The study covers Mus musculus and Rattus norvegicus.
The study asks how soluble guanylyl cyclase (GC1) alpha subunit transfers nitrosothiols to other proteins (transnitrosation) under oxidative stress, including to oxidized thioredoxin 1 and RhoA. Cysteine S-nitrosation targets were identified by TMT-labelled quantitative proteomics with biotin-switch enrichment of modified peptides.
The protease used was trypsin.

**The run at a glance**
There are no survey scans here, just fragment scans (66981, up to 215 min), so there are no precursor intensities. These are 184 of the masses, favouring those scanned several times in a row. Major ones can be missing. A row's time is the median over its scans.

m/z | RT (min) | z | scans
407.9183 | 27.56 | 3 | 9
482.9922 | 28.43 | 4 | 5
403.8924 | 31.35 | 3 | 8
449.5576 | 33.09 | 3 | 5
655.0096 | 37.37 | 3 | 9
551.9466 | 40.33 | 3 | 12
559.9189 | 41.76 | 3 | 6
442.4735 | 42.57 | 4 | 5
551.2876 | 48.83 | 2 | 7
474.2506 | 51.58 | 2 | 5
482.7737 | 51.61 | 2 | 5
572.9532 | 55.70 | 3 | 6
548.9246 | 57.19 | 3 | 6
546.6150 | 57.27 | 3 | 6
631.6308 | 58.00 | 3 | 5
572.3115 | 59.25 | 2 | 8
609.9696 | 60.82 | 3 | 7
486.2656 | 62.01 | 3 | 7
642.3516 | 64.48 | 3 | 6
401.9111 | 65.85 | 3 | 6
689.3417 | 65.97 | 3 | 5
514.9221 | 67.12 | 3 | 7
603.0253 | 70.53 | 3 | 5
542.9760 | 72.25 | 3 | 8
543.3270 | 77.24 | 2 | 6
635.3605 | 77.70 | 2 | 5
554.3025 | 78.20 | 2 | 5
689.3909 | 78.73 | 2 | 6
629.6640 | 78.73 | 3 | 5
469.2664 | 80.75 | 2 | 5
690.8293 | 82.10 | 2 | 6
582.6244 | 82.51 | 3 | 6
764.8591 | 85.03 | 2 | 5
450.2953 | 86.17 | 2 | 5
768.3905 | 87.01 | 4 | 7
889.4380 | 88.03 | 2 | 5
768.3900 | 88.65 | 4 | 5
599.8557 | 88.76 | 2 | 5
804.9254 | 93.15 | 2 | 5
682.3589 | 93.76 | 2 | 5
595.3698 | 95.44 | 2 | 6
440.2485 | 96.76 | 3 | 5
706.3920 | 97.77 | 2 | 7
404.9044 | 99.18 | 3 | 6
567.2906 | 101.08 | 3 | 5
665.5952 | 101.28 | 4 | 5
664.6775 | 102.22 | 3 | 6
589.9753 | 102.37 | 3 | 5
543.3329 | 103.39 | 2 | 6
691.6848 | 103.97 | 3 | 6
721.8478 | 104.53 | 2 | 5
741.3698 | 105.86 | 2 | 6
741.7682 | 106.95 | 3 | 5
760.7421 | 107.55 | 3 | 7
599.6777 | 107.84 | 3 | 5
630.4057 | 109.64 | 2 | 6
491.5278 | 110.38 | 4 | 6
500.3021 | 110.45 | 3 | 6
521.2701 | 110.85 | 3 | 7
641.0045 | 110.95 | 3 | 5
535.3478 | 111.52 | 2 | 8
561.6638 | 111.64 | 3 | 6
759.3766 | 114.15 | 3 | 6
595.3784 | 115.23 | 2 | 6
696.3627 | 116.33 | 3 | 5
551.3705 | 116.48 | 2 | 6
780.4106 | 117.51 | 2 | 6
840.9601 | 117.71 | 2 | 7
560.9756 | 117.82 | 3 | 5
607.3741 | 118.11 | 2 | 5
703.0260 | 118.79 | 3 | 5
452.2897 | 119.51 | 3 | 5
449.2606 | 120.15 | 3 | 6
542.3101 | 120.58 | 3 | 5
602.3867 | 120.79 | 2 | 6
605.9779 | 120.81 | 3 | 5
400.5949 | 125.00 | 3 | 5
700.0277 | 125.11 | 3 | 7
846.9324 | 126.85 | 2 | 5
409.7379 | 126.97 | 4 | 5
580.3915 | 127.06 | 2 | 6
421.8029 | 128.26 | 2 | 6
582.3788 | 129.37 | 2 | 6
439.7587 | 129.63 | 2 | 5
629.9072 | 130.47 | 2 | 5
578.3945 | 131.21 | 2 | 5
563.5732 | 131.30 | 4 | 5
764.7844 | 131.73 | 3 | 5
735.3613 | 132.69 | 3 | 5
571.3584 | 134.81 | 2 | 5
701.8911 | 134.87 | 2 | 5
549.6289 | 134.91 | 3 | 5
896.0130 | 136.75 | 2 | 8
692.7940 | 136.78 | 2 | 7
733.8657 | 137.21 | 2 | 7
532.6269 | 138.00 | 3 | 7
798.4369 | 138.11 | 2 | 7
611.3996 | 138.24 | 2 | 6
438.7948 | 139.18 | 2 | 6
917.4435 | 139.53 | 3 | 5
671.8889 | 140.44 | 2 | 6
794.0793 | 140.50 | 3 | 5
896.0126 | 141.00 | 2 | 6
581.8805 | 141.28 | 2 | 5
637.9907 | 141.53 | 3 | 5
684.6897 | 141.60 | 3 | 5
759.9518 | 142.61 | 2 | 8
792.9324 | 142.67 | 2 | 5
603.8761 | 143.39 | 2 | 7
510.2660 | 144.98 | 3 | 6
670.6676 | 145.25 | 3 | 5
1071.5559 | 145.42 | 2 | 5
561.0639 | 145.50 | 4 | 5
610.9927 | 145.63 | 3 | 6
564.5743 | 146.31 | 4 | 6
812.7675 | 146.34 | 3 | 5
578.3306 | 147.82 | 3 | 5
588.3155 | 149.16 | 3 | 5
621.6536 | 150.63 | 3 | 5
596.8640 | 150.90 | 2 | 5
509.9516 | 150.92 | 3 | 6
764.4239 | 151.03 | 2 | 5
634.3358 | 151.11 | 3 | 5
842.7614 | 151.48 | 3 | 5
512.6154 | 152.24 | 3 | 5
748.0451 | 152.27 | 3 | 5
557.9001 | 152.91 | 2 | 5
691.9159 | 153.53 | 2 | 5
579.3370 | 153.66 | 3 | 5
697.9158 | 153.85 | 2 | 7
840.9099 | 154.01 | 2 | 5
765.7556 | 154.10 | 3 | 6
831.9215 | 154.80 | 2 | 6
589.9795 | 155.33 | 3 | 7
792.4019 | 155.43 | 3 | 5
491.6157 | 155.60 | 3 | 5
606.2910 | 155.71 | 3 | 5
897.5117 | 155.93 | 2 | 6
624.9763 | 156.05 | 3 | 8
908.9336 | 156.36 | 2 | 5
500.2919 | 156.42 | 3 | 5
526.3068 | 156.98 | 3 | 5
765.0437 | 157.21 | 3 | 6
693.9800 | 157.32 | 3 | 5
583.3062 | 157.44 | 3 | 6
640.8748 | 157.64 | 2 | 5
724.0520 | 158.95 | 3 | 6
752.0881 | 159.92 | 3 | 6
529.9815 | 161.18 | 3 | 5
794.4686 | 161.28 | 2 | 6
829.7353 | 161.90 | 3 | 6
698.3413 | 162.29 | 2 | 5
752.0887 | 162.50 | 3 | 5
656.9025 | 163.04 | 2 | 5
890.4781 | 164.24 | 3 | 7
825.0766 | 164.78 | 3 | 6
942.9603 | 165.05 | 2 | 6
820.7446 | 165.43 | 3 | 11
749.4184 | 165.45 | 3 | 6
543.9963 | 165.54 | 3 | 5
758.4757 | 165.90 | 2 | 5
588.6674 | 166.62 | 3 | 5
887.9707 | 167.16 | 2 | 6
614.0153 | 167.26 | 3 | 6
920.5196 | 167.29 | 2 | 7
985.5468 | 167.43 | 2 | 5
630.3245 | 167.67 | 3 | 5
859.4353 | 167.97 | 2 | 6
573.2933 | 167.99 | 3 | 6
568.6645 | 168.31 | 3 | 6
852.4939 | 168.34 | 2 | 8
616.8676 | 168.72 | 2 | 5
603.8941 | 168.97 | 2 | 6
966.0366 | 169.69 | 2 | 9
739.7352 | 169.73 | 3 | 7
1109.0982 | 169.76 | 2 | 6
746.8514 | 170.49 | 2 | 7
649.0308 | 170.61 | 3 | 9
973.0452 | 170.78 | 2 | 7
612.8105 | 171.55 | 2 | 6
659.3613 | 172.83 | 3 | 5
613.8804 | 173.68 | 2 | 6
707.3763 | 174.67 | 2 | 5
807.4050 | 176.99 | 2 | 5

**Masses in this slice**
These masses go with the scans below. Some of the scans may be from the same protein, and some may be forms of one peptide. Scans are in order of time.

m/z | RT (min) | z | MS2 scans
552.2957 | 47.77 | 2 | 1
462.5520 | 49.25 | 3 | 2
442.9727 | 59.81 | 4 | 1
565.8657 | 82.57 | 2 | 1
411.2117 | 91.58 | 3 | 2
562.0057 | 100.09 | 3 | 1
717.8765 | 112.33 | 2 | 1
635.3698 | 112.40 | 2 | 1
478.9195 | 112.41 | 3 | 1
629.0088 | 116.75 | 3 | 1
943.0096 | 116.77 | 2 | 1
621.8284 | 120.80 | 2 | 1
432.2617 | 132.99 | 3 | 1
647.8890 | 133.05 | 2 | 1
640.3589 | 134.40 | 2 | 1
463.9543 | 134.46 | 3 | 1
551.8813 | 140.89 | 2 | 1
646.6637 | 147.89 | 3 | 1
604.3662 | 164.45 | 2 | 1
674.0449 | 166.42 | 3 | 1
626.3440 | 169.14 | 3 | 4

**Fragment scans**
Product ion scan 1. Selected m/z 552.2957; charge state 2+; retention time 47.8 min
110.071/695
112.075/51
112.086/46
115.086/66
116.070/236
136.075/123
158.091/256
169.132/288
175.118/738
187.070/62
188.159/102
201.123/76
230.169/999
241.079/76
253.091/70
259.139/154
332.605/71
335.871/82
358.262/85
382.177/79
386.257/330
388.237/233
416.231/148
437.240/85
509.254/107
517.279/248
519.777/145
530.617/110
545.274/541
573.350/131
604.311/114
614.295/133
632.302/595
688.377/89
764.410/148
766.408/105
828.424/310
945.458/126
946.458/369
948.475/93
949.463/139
Possible peptides: {"[TMT6plex]-GEESPVTR": 0.75}
Explained peaks:
112.086,R-NH3 immonium
158.091,y1-NH3
175.118,y1
230.169,whole tag
259.139,y2-NH3
388.237,a2
416.231,b2
517.279,a3
545.274,b3
604.311,a4
614.295,b4-H2O
632.302,b4
828.424,b6

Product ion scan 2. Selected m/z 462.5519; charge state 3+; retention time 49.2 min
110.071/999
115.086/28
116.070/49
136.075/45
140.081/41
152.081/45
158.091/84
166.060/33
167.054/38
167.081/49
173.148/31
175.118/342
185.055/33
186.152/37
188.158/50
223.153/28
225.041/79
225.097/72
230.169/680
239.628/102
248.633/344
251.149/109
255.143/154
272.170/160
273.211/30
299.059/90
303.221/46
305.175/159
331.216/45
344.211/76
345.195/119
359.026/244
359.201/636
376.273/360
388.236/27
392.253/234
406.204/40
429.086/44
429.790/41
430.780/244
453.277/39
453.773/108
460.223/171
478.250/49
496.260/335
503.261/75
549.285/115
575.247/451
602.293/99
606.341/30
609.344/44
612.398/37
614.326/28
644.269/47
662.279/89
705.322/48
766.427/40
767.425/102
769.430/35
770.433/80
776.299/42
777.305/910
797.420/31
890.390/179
Possible peptides: {"[TMT6plex]-DDDSDLHSPR": 0.99}
Explained peaks:
110.071,H immonium
158.091,y1-NH3
175.118,y1
223.153,internal-LH-CO
225.097,internal-HS
230.169,whole tag
239.628,y4-H2O++
248.633,y4++
251.149,internal-LH
255.143,y2-NH3
272.170,y2
305.175,y5++
345.195,b1
359.201,y3
406.204,y7++
460.223,b2
478.250,y4-H2O
496.260,y4
575.247,b3
609.344,y5
644.269,b4-H2O
662.279,b4
777.305,b5
890.390,b6

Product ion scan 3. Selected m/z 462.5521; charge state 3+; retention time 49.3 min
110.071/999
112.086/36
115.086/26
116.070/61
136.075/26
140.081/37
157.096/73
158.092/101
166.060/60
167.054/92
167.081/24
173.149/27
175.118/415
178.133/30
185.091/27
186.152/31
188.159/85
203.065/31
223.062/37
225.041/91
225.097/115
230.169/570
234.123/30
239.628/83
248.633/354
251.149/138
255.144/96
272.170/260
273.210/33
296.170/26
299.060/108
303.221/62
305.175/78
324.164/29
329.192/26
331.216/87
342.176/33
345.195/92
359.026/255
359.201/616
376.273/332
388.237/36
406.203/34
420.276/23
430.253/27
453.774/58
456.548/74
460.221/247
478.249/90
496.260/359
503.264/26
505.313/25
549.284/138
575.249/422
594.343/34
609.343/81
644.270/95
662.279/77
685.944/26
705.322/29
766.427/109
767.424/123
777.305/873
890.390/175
The same precursor as scan 2 and at about the same time. Shared peaks include scan 2's y1, y2, y3, y4, y4++, y5, y5++ and y7++.
Possible peptides: {"[TMT6plex]-DDDSDLHSPR": 0.99}
Explained peaks:
110.071,H immonium
112.086,R-NH3 immonium
157.096,internal-SP-CO
158.092,y1-NH3
167.081,internal-SP-H2O
175.118,y1
185.091,internal-SP
203.065,internal-DS
225.097,internal-HS
230.169,whole tag
239.628,y4-H2O++
248.633,y4++
251.149,internal-LH
255.144,y2-NH3
272.170,y2
296.170,y5-H2O++
305.175,y5++
342.176,y3-NH3
345.195,b1
359.201,y3
406.203,y7++
456.548,precursor-H2O+++
460.221,b2
478.249,y4-H2O
496.260,y4
575.249,b3
609.343,y5
644.270,b4-H2O
662.279,b4
777.305,b5
890.390,b6

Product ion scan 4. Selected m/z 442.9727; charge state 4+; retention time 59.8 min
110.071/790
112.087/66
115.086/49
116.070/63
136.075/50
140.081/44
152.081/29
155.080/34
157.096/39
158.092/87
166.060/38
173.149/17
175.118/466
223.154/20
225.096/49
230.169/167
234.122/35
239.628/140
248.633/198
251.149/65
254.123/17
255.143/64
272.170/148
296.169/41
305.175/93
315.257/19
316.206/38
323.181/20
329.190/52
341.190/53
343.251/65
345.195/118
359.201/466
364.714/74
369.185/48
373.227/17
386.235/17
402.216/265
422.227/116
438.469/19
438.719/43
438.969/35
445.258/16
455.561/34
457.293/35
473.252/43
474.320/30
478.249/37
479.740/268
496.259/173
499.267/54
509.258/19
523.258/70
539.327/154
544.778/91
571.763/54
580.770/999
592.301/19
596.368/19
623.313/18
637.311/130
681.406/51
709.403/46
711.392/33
Compared with scan 3, this peptide measures about 383.23 Da heavier. Shared peaks include scan 3's y1, y2, y3, y4, y4++ and y5++.
Possible peptides: {"[TMT6plex]-LNRDDDSDLHSPR": 0.99}
Explained peaks:
110.071,H immonium
112.087,R-NH3 immonium
158.092,y1-NH3
175.118,y1
223.154,internal-LH-CO
225.096,internal-HS
230.169,whole tag
239.628,y4-H2O++
248.633,y4++
251.149,internal-LH
255.143,y2-NH3
272.170,y2
296.169,y5-H2O++
305.175,y5++
315.257,a1
341.190,y3-H2O
343.251,b1
359.201,y3
364.714,b4++
422.227,b5++
438.469,precursor-H2O++++
438.719,precursor-NH3++++
438.969,precursor-NH3++++ isotope
457.293,b2
478.249,y4-H2O
479.740,b6++
496.259,y4
523.258,b7++
571.763,b8-H2O++
580.770,b8++
596.368,b3-NH3
637.311,b9++
711.392,b4-NH3

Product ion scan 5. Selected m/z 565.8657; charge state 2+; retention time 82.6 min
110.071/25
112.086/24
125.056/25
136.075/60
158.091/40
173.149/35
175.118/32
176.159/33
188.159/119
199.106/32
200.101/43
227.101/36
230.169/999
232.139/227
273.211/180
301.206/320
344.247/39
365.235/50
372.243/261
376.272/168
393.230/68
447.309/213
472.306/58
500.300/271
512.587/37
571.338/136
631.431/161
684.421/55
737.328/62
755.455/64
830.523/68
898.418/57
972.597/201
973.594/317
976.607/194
Possible peptides: {"[TMT6plex]-AAQALAK[TMT6plex]": 0.99}
Explained peaks:
200.101,internal-AQ
230.169,whole tag
273.211,a1
301.206,b1
344.247,a2
372.243,b2
376.272,y1
447.309,y2
472.306,a3
500.300,b3
571.338,b4
631.431,y4
684.421,b5
755.455,b6
830.523,y6

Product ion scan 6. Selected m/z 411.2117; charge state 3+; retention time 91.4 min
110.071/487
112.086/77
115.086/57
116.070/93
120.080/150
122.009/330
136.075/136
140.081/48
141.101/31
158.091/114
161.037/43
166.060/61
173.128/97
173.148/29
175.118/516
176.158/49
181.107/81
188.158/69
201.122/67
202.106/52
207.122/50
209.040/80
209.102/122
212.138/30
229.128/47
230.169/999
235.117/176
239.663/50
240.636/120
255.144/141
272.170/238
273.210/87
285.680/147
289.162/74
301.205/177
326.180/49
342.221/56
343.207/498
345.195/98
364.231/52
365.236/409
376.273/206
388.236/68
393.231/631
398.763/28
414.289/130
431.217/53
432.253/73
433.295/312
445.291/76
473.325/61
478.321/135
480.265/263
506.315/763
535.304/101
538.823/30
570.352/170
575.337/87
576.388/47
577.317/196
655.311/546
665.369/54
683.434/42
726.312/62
Possible peptides: {"[TMT6plex]-YIC[Methylthio]PHAPR": 0.99}
Explained peaks:
110.071,H immonium
112.086,R-NH3 immonium
136.075,Y immonium
158.091,y1-NH3
175.118,y1
181.107,internal-HA-CO
207.122,internal-PH-CO
209.102,internal-HA
230.169,whole tag
235.117,internal-PH
240.636,y4++
255.144,y2-NH3
272.170,y2
289.162,y5++
326.180,y3-NH3
343.207,y3
365.236,a1
393.231,b1
478.321,a2
480.265,y4
506.315,b2
577.317,y5
655.311,b3
726.312,y6

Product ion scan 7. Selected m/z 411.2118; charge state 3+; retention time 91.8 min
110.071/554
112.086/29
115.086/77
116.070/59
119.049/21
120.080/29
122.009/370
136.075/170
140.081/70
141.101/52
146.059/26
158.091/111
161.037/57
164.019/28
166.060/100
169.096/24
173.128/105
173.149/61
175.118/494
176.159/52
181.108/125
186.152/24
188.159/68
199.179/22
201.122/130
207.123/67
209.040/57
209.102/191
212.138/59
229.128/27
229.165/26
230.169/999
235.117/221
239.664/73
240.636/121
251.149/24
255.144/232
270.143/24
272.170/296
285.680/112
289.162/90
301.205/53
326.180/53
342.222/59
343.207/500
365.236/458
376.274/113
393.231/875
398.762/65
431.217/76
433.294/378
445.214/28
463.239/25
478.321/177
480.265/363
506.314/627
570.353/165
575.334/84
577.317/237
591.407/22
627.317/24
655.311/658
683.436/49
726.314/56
The same precursor as scan 6 and at about the same time. The peaks in common include that scan's y1, y2, y3, y4, y4++, y5, y5++ and y6.
Possible peptides: {"[TMT6plex]-YIC[Methylthio]PHAPR": 0.99}
Explained peaks:
110.071,H immonium
112.086,R-NH3 immonium
136.075,Y immonium
141.101,internal-AP-CO
158.091,y1-NH3
169.096,internal-AP
175.118,y1
181.108,internal-HA-CO
207.123,internal-PH-CO
209.102,internal-HA
230.169,whole tag
235.117,internal-PH
240.636,y4++
255.144,y2-NH3
272.170,y2
289.162,y5++
326.180,y3-NH3
343.207,y3
365.236,a1
393.231,b1
445.214,b5++
463.239,y4-NH3
478.321,a2
480.265,y4
506.314,b2
577.317,y5
627.317,a3
655.311,b3
726.314,y6

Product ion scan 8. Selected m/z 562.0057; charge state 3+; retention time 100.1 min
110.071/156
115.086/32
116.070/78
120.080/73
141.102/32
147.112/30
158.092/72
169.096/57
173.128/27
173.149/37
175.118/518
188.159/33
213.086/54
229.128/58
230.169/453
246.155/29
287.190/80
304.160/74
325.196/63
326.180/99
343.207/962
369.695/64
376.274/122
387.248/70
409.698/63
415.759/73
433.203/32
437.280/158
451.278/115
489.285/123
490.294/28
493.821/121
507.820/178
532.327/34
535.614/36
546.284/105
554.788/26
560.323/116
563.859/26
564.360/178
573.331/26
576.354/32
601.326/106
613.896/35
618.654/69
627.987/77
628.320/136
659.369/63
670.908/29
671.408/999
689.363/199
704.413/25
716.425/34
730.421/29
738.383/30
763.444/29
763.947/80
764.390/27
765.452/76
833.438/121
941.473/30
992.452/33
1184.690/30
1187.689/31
Possible peptides: {"[TMT6plex]-GK[TMT6plex]EGAIIVDPAR": 0.99}
Explained peaks:
141.102,internal-PA-CO
158.092,y1-NH3
169.096,internal-PA
175.118,y1
213.086,internal-DP
229.128,y2-NH3
230.169,whole tag
246.155,y2
287.190,b1
325.196,y3-H2O
326.180,y3-NH3
343.207,y3
387.248,b3++
415.759,b4++
451.278,b5++
507.820,b6++
564.360,b7++
613.896,b8++
671.408,b9++
765.452,y7-H2O

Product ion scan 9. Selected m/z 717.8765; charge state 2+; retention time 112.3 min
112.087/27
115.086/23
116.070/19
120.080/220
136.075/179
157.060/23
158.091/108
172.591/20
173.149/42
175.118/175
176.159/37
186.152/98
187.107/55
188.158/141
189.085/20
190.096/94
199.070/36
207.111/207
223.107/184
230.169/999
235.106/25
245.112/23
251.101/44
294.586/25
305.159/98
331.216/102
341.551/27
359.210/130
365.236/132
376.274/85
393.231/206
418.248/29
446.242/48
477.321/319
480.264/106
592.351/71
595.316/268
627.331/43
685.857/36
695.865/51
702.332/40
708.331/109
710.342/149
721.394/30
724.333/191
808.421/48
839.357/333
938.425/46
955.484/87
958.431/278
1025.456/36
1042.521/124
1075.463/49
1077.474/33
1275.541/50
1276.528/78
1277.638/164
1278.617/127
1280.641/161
Possible peptides: {"[TMT6plex]-YSFSEDTK[TMT6plex]": 0.99}
Explained peaks:
120.080,F immonium
136.075,Y immonium
230.169,whole tag
365.236,a1
376.274,y1
393.231,b1
477.321,y2
480.264,b2
592.351,y3
627.331,b3
721.394,y4
808.421,y5
955.484,y6
958.431,b6
1042.521,y7

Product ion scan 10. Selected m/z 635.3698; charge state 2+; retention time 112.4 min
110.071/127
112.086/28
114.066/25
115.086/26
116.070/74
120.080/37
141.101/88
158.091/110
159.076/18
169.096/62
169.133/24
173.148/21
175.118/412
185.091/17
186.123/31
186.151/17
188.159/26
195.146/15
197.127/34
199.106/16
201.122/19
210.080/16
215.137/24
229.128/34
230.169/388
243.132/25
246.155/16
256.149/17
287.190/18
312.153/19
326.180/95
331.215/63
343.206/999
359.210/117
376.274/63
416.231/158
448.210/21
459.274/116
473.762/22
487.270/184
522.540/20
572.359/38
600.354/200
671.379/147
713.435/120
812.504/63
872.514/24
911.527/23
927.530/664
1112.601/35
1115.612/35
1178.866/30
Relative to scan 8, this peptide measures about 414.27 Da lighter. Shared peaks include that scan's y1, y2 and y3.
Possible peptides: {"[TMT6plex]-EGAIIVDPAR": 0.99}
Explained peaks:
112.086,R-NH3 immonium
141.101,internal-PA-CO
158.091,y1-NH3
169.096,internal-PA
175.118,y1
229.128,y2-NH3
230.169,whole tag
246.155,y2
312.153,internal-VDP
326.180,y3-NH3
331.215,a1
343.206,y3
359.210,b1
416.231,b2
459.274,a3
487.270,b3
572.359,a4
600.354,b4
713.435,b5
812.504,b6
911.527,y9
927.530,b7

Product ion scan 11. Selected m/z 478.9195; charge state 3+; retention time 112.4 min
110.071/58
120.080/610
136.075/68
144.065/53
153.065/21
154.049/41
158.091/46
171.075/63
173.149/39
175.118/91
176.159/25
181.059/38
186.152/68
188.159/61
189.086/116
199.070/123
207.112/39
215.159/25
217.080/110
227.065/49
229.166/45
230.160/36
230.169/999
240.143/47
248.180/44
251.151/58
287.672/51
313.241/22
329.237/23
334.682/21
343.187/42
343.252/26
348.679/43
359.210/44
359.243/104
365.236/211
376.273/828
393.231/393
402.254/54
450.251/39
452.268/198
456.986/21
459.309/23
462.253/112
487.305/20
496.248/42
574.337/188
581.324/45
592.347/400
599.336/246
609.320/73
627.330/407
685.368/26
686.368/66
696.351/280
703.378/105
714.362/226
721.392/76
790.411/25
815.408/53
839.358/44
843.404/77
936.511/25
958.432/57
The same neutral mass as scan 9, in a different charge state and at about the same time. The peaks in common include that scan's b1, b3, b6, y1, y3 and y4.
Possible peptides: {"[TMT6plex]-YSFSEDTK[TMT6plex]": 0.99}
Explained peaks:
120.080,F immonium
136.075,Y immonium
189.086,internal-SE-CO
199.070,internal-SE-H2O
217.080,internal-SE
230.160,y2-H2O++
230.169,whole tag
287.672,y3-H2O++
365.236,a1
376.273,y1
393.231,b1
452.268,a2
459.309,y2-H2O
462.253,b2-H2O
574.337,y3-H2O
592.347,y3
599.336,a3
609.320,b3-H2O
627.330,b3
686.368,a4
696.351,b4-H2O
703.378,y4-H2O
714.362,b4
721.392,y4
790.411,y5-H2O
815.408,a5
843.404,b5
958.432,b6

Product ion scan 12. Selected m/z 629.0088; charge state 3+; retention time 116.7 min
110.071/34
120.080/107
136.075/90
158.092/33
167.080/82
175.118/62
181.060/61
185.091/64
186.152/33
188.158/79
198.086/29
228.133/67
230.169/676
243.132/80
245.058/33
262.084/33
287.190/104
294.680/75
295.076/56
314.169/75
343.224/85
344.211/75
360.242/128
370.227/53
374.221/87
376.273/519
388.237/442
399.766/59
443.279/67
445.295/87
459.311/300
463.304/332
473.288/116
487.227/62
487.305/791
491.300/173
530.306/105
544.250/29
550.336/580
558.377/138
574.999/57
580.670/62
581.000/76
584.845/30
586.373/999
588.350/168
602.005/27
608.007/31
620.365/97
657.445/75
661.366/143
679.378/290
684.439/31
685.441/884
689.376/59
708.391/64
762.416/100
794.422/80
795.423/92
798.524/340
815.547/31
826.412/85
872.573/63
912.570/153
Possible peptides: {"[TMT6plex]-GTVVVLNM[Oxidation]M[Oxidation]ESSK[TMT6plex]": 0.99}
Explained peaks:
228.133,internal-LN
230.169,whole tag
262.084,internal-NM[Oxidation]
287.190,b1
295.076,internal-M[Oxidation]M[Oxidation]
360.242,a2
370.227,b2-H2O
376.273,y1
388.237,b2
445.295,y2-H2O
459.311,a3
463.304,y2
487.227,y6++
487.305,b3
544.250,y7++
550.336,y3
558.377,a4
586.373,b4
657.445,a5
661.366,y4-H2O
679.378,y4
685.441,b5
762.416,y5-CH4SO
798.524,b6
826.412,y5
912.570,b7

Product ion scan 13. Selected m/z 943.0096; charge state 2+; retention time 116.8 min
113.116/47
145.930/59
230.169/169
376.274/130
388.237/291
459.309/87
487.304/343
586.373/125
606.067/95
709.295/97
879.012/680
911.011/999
Same neutral mass as scan 12, in a different charge state and at about the same time. Recurring here: scan 12's b2, b3, b4 and y1.
Possible peptides: {"[TMT6plex]-GTVVVLNM[Oxidation]M[Oxidation]ESSK[TMT6plex]": 0.90}
Explained peaks:
230.169,whole tag
376.274,y1
388.237,b2
459.309,a3
487.304,b3
586.373,b4
911.011,precursor-CH4SO++

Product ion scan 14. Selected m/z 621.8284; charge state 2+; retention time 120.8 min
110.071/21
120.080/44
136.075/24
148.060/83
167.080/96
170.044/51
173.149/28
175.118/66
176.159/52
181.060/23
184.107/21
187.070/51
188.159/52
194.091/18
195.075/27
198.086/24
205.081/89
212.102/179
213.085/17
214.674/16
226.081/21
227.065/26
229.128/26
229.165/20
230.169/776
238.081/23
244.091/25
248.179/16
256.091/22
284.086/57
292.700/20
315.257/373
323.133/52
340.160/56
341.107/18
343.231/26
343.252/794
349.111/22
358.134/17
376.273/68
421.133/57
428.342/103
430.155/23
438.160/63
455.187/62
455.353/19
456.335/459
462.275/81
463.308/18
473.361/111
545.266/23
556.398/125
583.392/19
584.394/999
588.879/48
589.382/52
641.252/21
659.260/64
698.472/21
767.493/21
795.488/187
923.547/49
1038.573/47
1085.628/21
Possible peptides: {"[TMT6plex]-LIQPNQDGE": 0.99}
Explained peaks:
148.060,y1
184.107,internal-PN-CO
187.070,y2-H2O
205.081,y2
212.102,internal-PN
230.169,whole tag
244.091,internal-QD
315.257,a1
340.160,internal-QPN
343.252,b1
358.134,internal-NQD
428.342,a2
430.155,y4-H2O
455.187,internal-PNQD
456.335,b2
556.398,a3
584.394,b3
641.252,y6-H2O
659.260,y6
767.493,a5
795.488,b5
923.547,b6
1038.573,b7

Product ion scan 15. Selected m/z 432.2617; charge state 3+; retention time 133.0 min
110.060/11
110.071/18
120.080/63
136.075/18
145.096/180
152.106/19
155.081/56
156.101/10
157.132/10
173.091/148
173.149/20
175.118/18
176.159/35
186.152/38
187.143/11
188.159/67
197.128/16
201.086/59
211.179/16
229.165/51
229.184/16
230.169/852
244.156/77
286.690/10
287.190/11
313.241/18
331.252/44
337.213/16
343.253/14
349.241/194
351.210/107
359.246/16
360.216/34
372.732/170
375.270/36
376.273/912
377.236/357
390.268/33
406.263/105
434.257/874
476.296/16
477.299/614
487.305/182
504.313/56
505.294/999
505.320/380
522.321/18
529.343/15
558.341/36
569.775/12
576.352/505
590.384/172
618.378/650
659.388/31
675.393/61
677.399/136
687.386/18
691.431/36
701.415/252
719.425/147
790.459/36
Possible peptides: {"[TMT6plex]-FGALTAEK[TMT6plex]": 0.99}
Explained peaks:
120.080,F immonium
145.096,internal-TA-CO
155.081,internal-TA-H2O
173.091,internal-TA
201.086,internal-AE
230.169,whole tag
244.156,y2-H2O++
349.241,a1
359.246,y1-NH3
376.273,y1
377.236,b1
406.263,a2
434.257,b2
477.299,a3
487.305,y2-H2O
505.294,b3
505.320,y2
558.341,y3-H2O
576.352,y3
590.384,a4
618.378,b4
659.388,y4-H2O
677.399,y4
691.431,a5
701.415,b5-H2O
719.425,b5
790.459,b6

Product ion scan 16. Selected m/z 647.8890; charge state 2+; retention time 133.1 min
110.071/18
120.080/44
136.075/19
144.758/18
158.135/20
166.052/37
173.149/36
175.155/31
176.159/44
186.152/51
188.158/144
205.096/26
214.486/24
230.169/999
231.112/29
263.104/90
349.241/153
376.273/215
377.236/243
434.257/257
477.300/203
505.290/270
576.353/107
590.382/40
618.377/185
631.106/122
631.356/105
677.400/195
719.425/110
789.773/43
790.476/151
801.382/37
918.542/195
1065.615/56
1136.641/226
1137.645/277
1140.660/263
Same neutral mass as scan 15, at another charge and at about the same time. The peaks in common include scan 15's b1, b2, b3, b4, b5, y1, y3 and y4.
Possible peptides: {"[TMT6plex]-FGALTAEK[TMT6plex]": 0.99}
Explained peaks:
120.080,F immonium
230.169,whole tag
349.241,a1
376.273,y1
377.236,b1
434.257,b2
477.300,a3
505.290,b3
576.353,y3
590.382,a4
618.377,b4
677.400,y4
719.425,b5
918.542,y7

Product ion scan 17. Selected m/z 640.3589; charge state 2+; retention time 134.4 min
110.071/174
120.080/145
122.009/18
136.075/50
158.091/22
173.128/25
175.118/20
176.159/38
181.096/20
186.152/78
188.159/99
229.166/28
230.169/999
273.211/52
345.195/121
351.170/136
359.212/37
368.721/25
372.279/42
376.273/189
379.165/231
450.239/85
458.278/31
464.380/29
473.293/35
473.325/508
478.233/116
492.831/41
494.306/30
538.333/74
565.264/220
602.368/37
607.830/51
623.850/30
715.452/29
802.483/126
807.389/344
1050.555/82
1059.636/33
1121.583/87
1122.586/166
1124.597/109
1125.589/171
Possible peptides: {"[TMT6plex]-C[Methylthio]VSLEPK[TMT6plex]": 0.99}
Explained peaks:
230.169,whole tag
351.170,a1
376.273,y1
379.165,b1
450.239,a2
473.325,y2
478.233,b2
565.264,b3
602.368,y3
715.452,y4
802.483,y5
807.389,b5

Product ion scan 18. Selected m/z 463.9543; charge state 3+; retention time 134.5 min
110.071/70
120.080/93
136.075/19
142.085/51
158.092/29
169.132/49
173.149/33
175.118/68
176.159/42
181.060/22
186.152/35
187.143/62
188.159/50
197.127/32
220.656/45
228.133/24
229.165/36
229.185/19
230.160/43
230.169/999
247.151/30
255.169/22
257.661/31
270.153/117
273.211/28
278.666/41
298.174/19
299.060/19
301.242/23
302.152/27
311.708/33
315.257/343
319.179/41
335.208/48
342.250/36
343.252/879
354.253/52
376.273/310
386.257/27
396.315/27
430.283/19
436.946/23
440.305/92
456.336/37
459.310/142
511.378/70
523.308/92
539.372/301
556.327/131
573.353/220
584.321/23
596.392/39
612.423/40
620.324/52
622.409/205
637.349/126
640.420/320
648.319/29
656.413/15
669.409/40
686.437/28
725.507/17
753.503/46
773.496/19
Possible peptides: {"[TMT6plex]-IPVTLNM[Oxidation]K[TMT6plex]": 0.99}
Explained peaks:
169.132,internal-PV-CO
197.127,internal-PV
228.133,internal-LN
230.169,whole tag
298.174,internal-PVT
315.257,a1
319.179,y3++
343.252,b1
376.273,y1
440.305,b2
459.310,y2-CH4SO
511.378,a3
523.308,y2
539.372,b3
573.353,y3-CH4SO
612.423,a4
620.324,y3-NH3
622.409,b4-H2O
637.349,y3
640.420,b4
686.437,y4-CH4SO
725.507,a5
753.503,b5

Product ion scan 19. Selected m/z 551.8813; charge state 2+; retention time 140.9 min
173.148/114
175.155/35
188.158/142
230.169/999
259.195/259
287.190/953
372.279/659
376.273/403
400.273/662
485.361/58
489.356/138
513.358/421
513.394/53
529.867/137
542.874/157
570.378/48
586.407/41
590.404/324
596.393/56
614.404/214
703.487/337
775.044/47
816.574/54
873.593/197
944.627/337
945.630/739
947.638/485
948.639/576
Possible peptides: unassigned

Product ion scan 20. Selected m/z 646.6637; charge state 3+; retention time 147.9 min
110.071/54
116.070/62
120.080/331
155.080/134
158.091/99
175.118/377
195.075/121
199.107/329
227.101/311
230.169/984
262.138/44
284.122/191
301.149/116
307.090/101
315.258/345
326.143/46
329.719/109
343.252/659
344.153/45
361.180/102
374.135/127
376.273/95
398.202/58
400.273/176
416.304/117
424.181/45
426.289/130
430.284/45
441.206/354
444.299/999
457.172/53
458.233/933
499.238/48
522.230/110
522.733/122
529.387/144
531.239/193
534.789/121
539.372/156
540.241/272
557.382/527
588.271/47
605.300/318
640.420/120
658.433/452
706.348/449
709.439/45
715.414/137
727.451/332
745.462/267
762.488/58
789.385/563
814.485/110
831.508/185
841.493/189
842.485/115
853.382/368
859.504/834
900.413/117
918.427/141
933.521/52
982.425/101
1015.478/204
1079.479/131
Possible peptides: {"[TMT6plex]-LTITSNPEM[Oxidation]TFPGER": 0.99}
Explained peaks:
120.080,F immonium
155.080,internal-PG
158.091,y1-NH3
175.118,y1
199.107,internal-PE-CO
227.101,internal-PE
230.169,whole tag
284.122,internal-PGE
315.258,a1
343.252,b1
344.153,y3-NH3
361.180,y3
374.135,internal-PEM[Oxidation]
416.304,a2
426.289,b2-H2O
441.206,y4-NH3
444.299,b2
458.233,y4
529.387,a3
531.239,y9-H2O++
539.372,b3-H2O
540.241,y9++
557.382,b3
588.271,y5-NH3
605.300,y5
640.420,b4-H2O
658.433,b4
706.348,y6
727.451,b5-H2O
745.462,b5
789.385,y7-CH4SO
831.508,a6
841.493,b6-H2O
853.382,y7
859.504,b6
918.427,y8-CH4SO
982.425,y8
1015.478,y9-CH4SO
1079.479,y9

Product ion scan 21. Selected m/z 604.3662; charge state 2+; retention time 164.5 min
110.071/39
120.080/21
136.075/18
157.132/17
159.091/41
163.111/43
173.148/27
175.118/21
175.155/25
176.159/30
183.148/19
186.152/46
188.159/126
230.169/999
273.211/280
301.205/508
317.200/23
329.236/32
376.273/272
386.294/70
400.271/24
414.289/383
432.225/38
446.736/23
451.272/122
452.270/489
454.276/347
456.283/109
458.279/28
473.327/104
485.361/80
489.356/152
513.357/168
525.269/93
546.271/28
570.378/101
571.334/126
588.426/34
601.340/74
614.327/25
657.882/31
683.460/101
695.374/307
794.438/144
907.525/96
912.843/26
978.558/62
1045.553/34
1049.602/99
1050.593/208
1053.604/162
Possible peptides: {"[TMT6plex]-ALVGLC[Methylthio]K[TMT6plex]": 0.99}
Explained peaks:
230.169,whole tag
273.211,a1
301.205,b1
376.273,y1
386.294,a2
414.289,b2
485.361,a3
513.357,b3
525.269,y2
570.378,b4
683.460,b5
695.374,y4
794.438,y5
907.525,y6

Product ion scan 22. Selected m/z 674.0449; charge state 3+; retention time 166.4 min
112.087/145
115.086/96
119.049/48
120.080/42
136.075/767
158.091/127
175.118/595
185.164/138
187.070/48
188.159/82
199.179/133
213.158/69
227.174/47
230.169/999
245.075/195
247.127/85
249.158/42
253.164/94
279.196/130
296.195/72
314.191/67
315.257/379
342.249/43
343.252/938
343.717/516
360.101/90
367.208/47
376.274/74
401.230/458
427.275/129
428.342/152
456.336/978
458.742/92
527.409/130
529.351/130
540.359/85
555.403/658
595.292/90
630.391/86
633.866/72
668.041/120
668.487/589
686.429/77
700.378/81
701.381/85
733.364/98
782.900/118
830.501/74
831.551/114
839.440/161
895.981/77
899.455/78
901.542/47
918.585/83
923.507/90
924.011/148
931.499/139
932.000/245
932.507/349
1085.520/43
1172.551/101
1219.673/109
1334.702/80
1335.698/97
Possible peptides: {"[TMT6plex]-LLVLYSGEDDELLRR": 0.99}
Explained peaks:
112.087,R-NH3 immonium
136.075,Y immonium
158.091,y1-NH3
175.118,y1
185.164,internal-LV-CO
187.070,internal-GE
199.179,internal-LL-CO
213.158,internal-LV
227.174,internal-LL
230.169,whole tag
245.075,internal-ED
279.196,y4++
314.191,y2-NH3
315.257,a1
343.252,b1
343.717,y5++
360.101,internal-EDD
401.230,y6++
427.275,y3-NH3
428.342,a2
456.336,b2
458.742,y7++
527.409,a3
540.359,y4-NH3
555.403,b3
595.292,y10++
668.041,precursor-H2O+++
668.487,b4
686.429,y5
733.364,y12++
782.900,y13++
831.551,b5
839.440,y14++
899.455,y7-NH3
918.585,b6
923.507,b14++
924.011,b14++ isotope
1085.520,y9-NH3
1172.551,y10-NH3
1219.673,b9
1334.702,b10
1335.698,b10 isotope

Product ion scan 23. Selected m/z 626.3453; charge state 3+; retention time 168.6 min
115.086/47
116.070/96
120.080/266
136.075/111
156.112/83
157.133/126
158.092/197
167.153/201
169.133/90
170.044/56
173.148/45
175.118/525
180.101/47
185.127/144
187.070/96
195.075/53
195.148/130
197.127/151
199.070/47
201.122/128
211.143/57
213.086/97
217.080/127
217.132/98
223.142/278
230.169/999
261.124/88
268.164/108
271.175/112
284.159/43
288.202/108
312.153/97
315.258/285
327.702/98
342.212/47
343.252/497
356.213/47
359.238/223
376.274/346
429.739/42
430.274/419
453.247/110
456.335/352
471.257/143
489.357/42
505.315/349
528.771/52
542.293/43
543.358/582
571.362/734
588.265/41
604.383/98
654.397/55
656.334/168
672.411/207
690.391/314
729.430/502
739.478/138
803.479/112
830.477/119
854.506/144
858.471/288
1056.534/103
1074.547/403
Possible peptides: {"[TMT6plex]-LLDTGETDLM[Oxidation]LAALR": 0.99}
Explained peaks:
157.133,internal-LA-CO
158.092,y1-NH3
175.118,y1
185.127,internal-LA
187.070,internal-GE
199.070,internal-DT-H2O
217.080,internal-DT
230.169,whole tag
261.124,internal-LM[Oxidation]
271.175,y2-NH3
288.202,y2
315.258,a1
342.212,y3-NH3
343.252,b1
359.238,y3
430.274,y4
456.335,b2
543.358,y5
571.362,b3
654.397,b4-H2O
672.411,b4
690.391,y6
729.430,b5
739.478,y7-CH4SO
803.479,y7
830.477,a6
854.506,y8-CH4SO
858.471,b6
1056.534,b8-H2O
1074.547,b8

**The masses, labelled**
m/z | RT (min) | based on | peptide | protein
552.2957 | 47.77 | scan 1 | [TMT6plex]-GEESPVTR (uncertain) | Unc45a, if the peptide is right
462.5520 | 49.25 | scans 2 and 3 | [TMT6plex]-DDDSDLHSPR | Sorbs1
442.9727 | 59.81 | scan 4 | [TMT6plex]-LNRDDDSDLHSPR | Sorbs1
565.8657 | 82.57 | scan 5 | [TMT6plex]-AAQALAK[TMT6plex] | Unc45a
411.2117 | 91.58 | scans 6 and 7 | [TMT6plex]-YIC[Methylthio]PHAPR | Lypla2
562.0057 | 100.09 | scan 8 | [TMT6plex]-GK[TMT6plex]EGAIIVDPAR | Unc45a
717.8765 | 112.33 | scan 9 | [TMT6plex]-YSFSEDTK[TMT6plex] | Sorbs1
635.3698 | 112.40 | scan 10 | [TMT6plex]-EGAIIVDPAR | Unc45a
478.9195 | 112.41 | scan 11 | [TMT6plex]-YSFSEDTK[TMT6plex] | Sorbs1
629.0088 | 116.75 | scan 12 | [TMT6plex]-GTVVVLNM[Oxidation]M[Oxidation]ESSK[TMT6plex] | Unc45a
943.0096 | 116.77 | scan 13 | [TMT6plex]-GTVVVLNM[Oxidation]M[Oxidation]ESSK[TMT6plex] | Unc45a
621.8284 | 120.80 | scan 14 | [TMT6plex]-LIQPNQDGE | Unc45a
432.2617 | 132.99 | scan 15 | [TMT6plex]-FGALTAEK[TMT6plex] | Lypla2
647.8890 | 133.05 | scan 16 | [TMT6plex]-FGALTAEK[TMT6plex] | Lypla2
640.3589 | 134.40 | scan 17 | [TMT6plex]-C[Methylthio]VSLEPK[TMT6plex] | Unc45a
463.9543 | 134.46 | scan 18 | [TMT6plex]-IPVTLNM[Oxidation]K[TMT6plex] | Lypla2
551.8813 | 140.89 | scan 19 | unknown | -
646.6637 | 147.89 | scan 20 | [TMT6plex]-LTITSNPEM[Oxidation]TFPGER | Unc45a
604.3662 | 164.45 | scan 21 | [TMT6plex]-ALVGLC[Methylthio]K[TMT6plex] | Unc45a
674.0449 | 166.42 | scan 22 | [TMT6plex]-LLVLYSGEDDELLRR | Unc45a
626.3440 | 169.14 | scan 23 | [TMT6plex]-LLDTGETDLM[Oxidation]LAALR | Unc45a

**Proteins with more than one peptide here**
- Scans 2, 3, 4, 9 and 11: 3 peptides of Sorbin and SH3 domain containing 1 (Sorbs1, A0ABK0LDC1, Rattus norvegicus). These scans cover residues 280-300 of its 1623 residues.
- Scans 5, 8, 10, 12, 13, 14, 17, 20, 21, 22 and 23: 10 peptides of Protein unc-45 homolog A (Unc45a, Q32PZ3, Rattus norvegicus). These scans cover residues 118-124, 203-217, 278-289, 498-504, 708-729, 822-836, 882-894 and 936-944 of its 944 residues. Scan 1 may belong here too.
- Scans 6, 7, 15, 16 and 18: 3 peptides of Acyl-protein thioesterase 2 (Lypla2, Q9QYL8, Rattus norvegicus). These scans cover residues 54-69 and 183-190 of its 231 residues.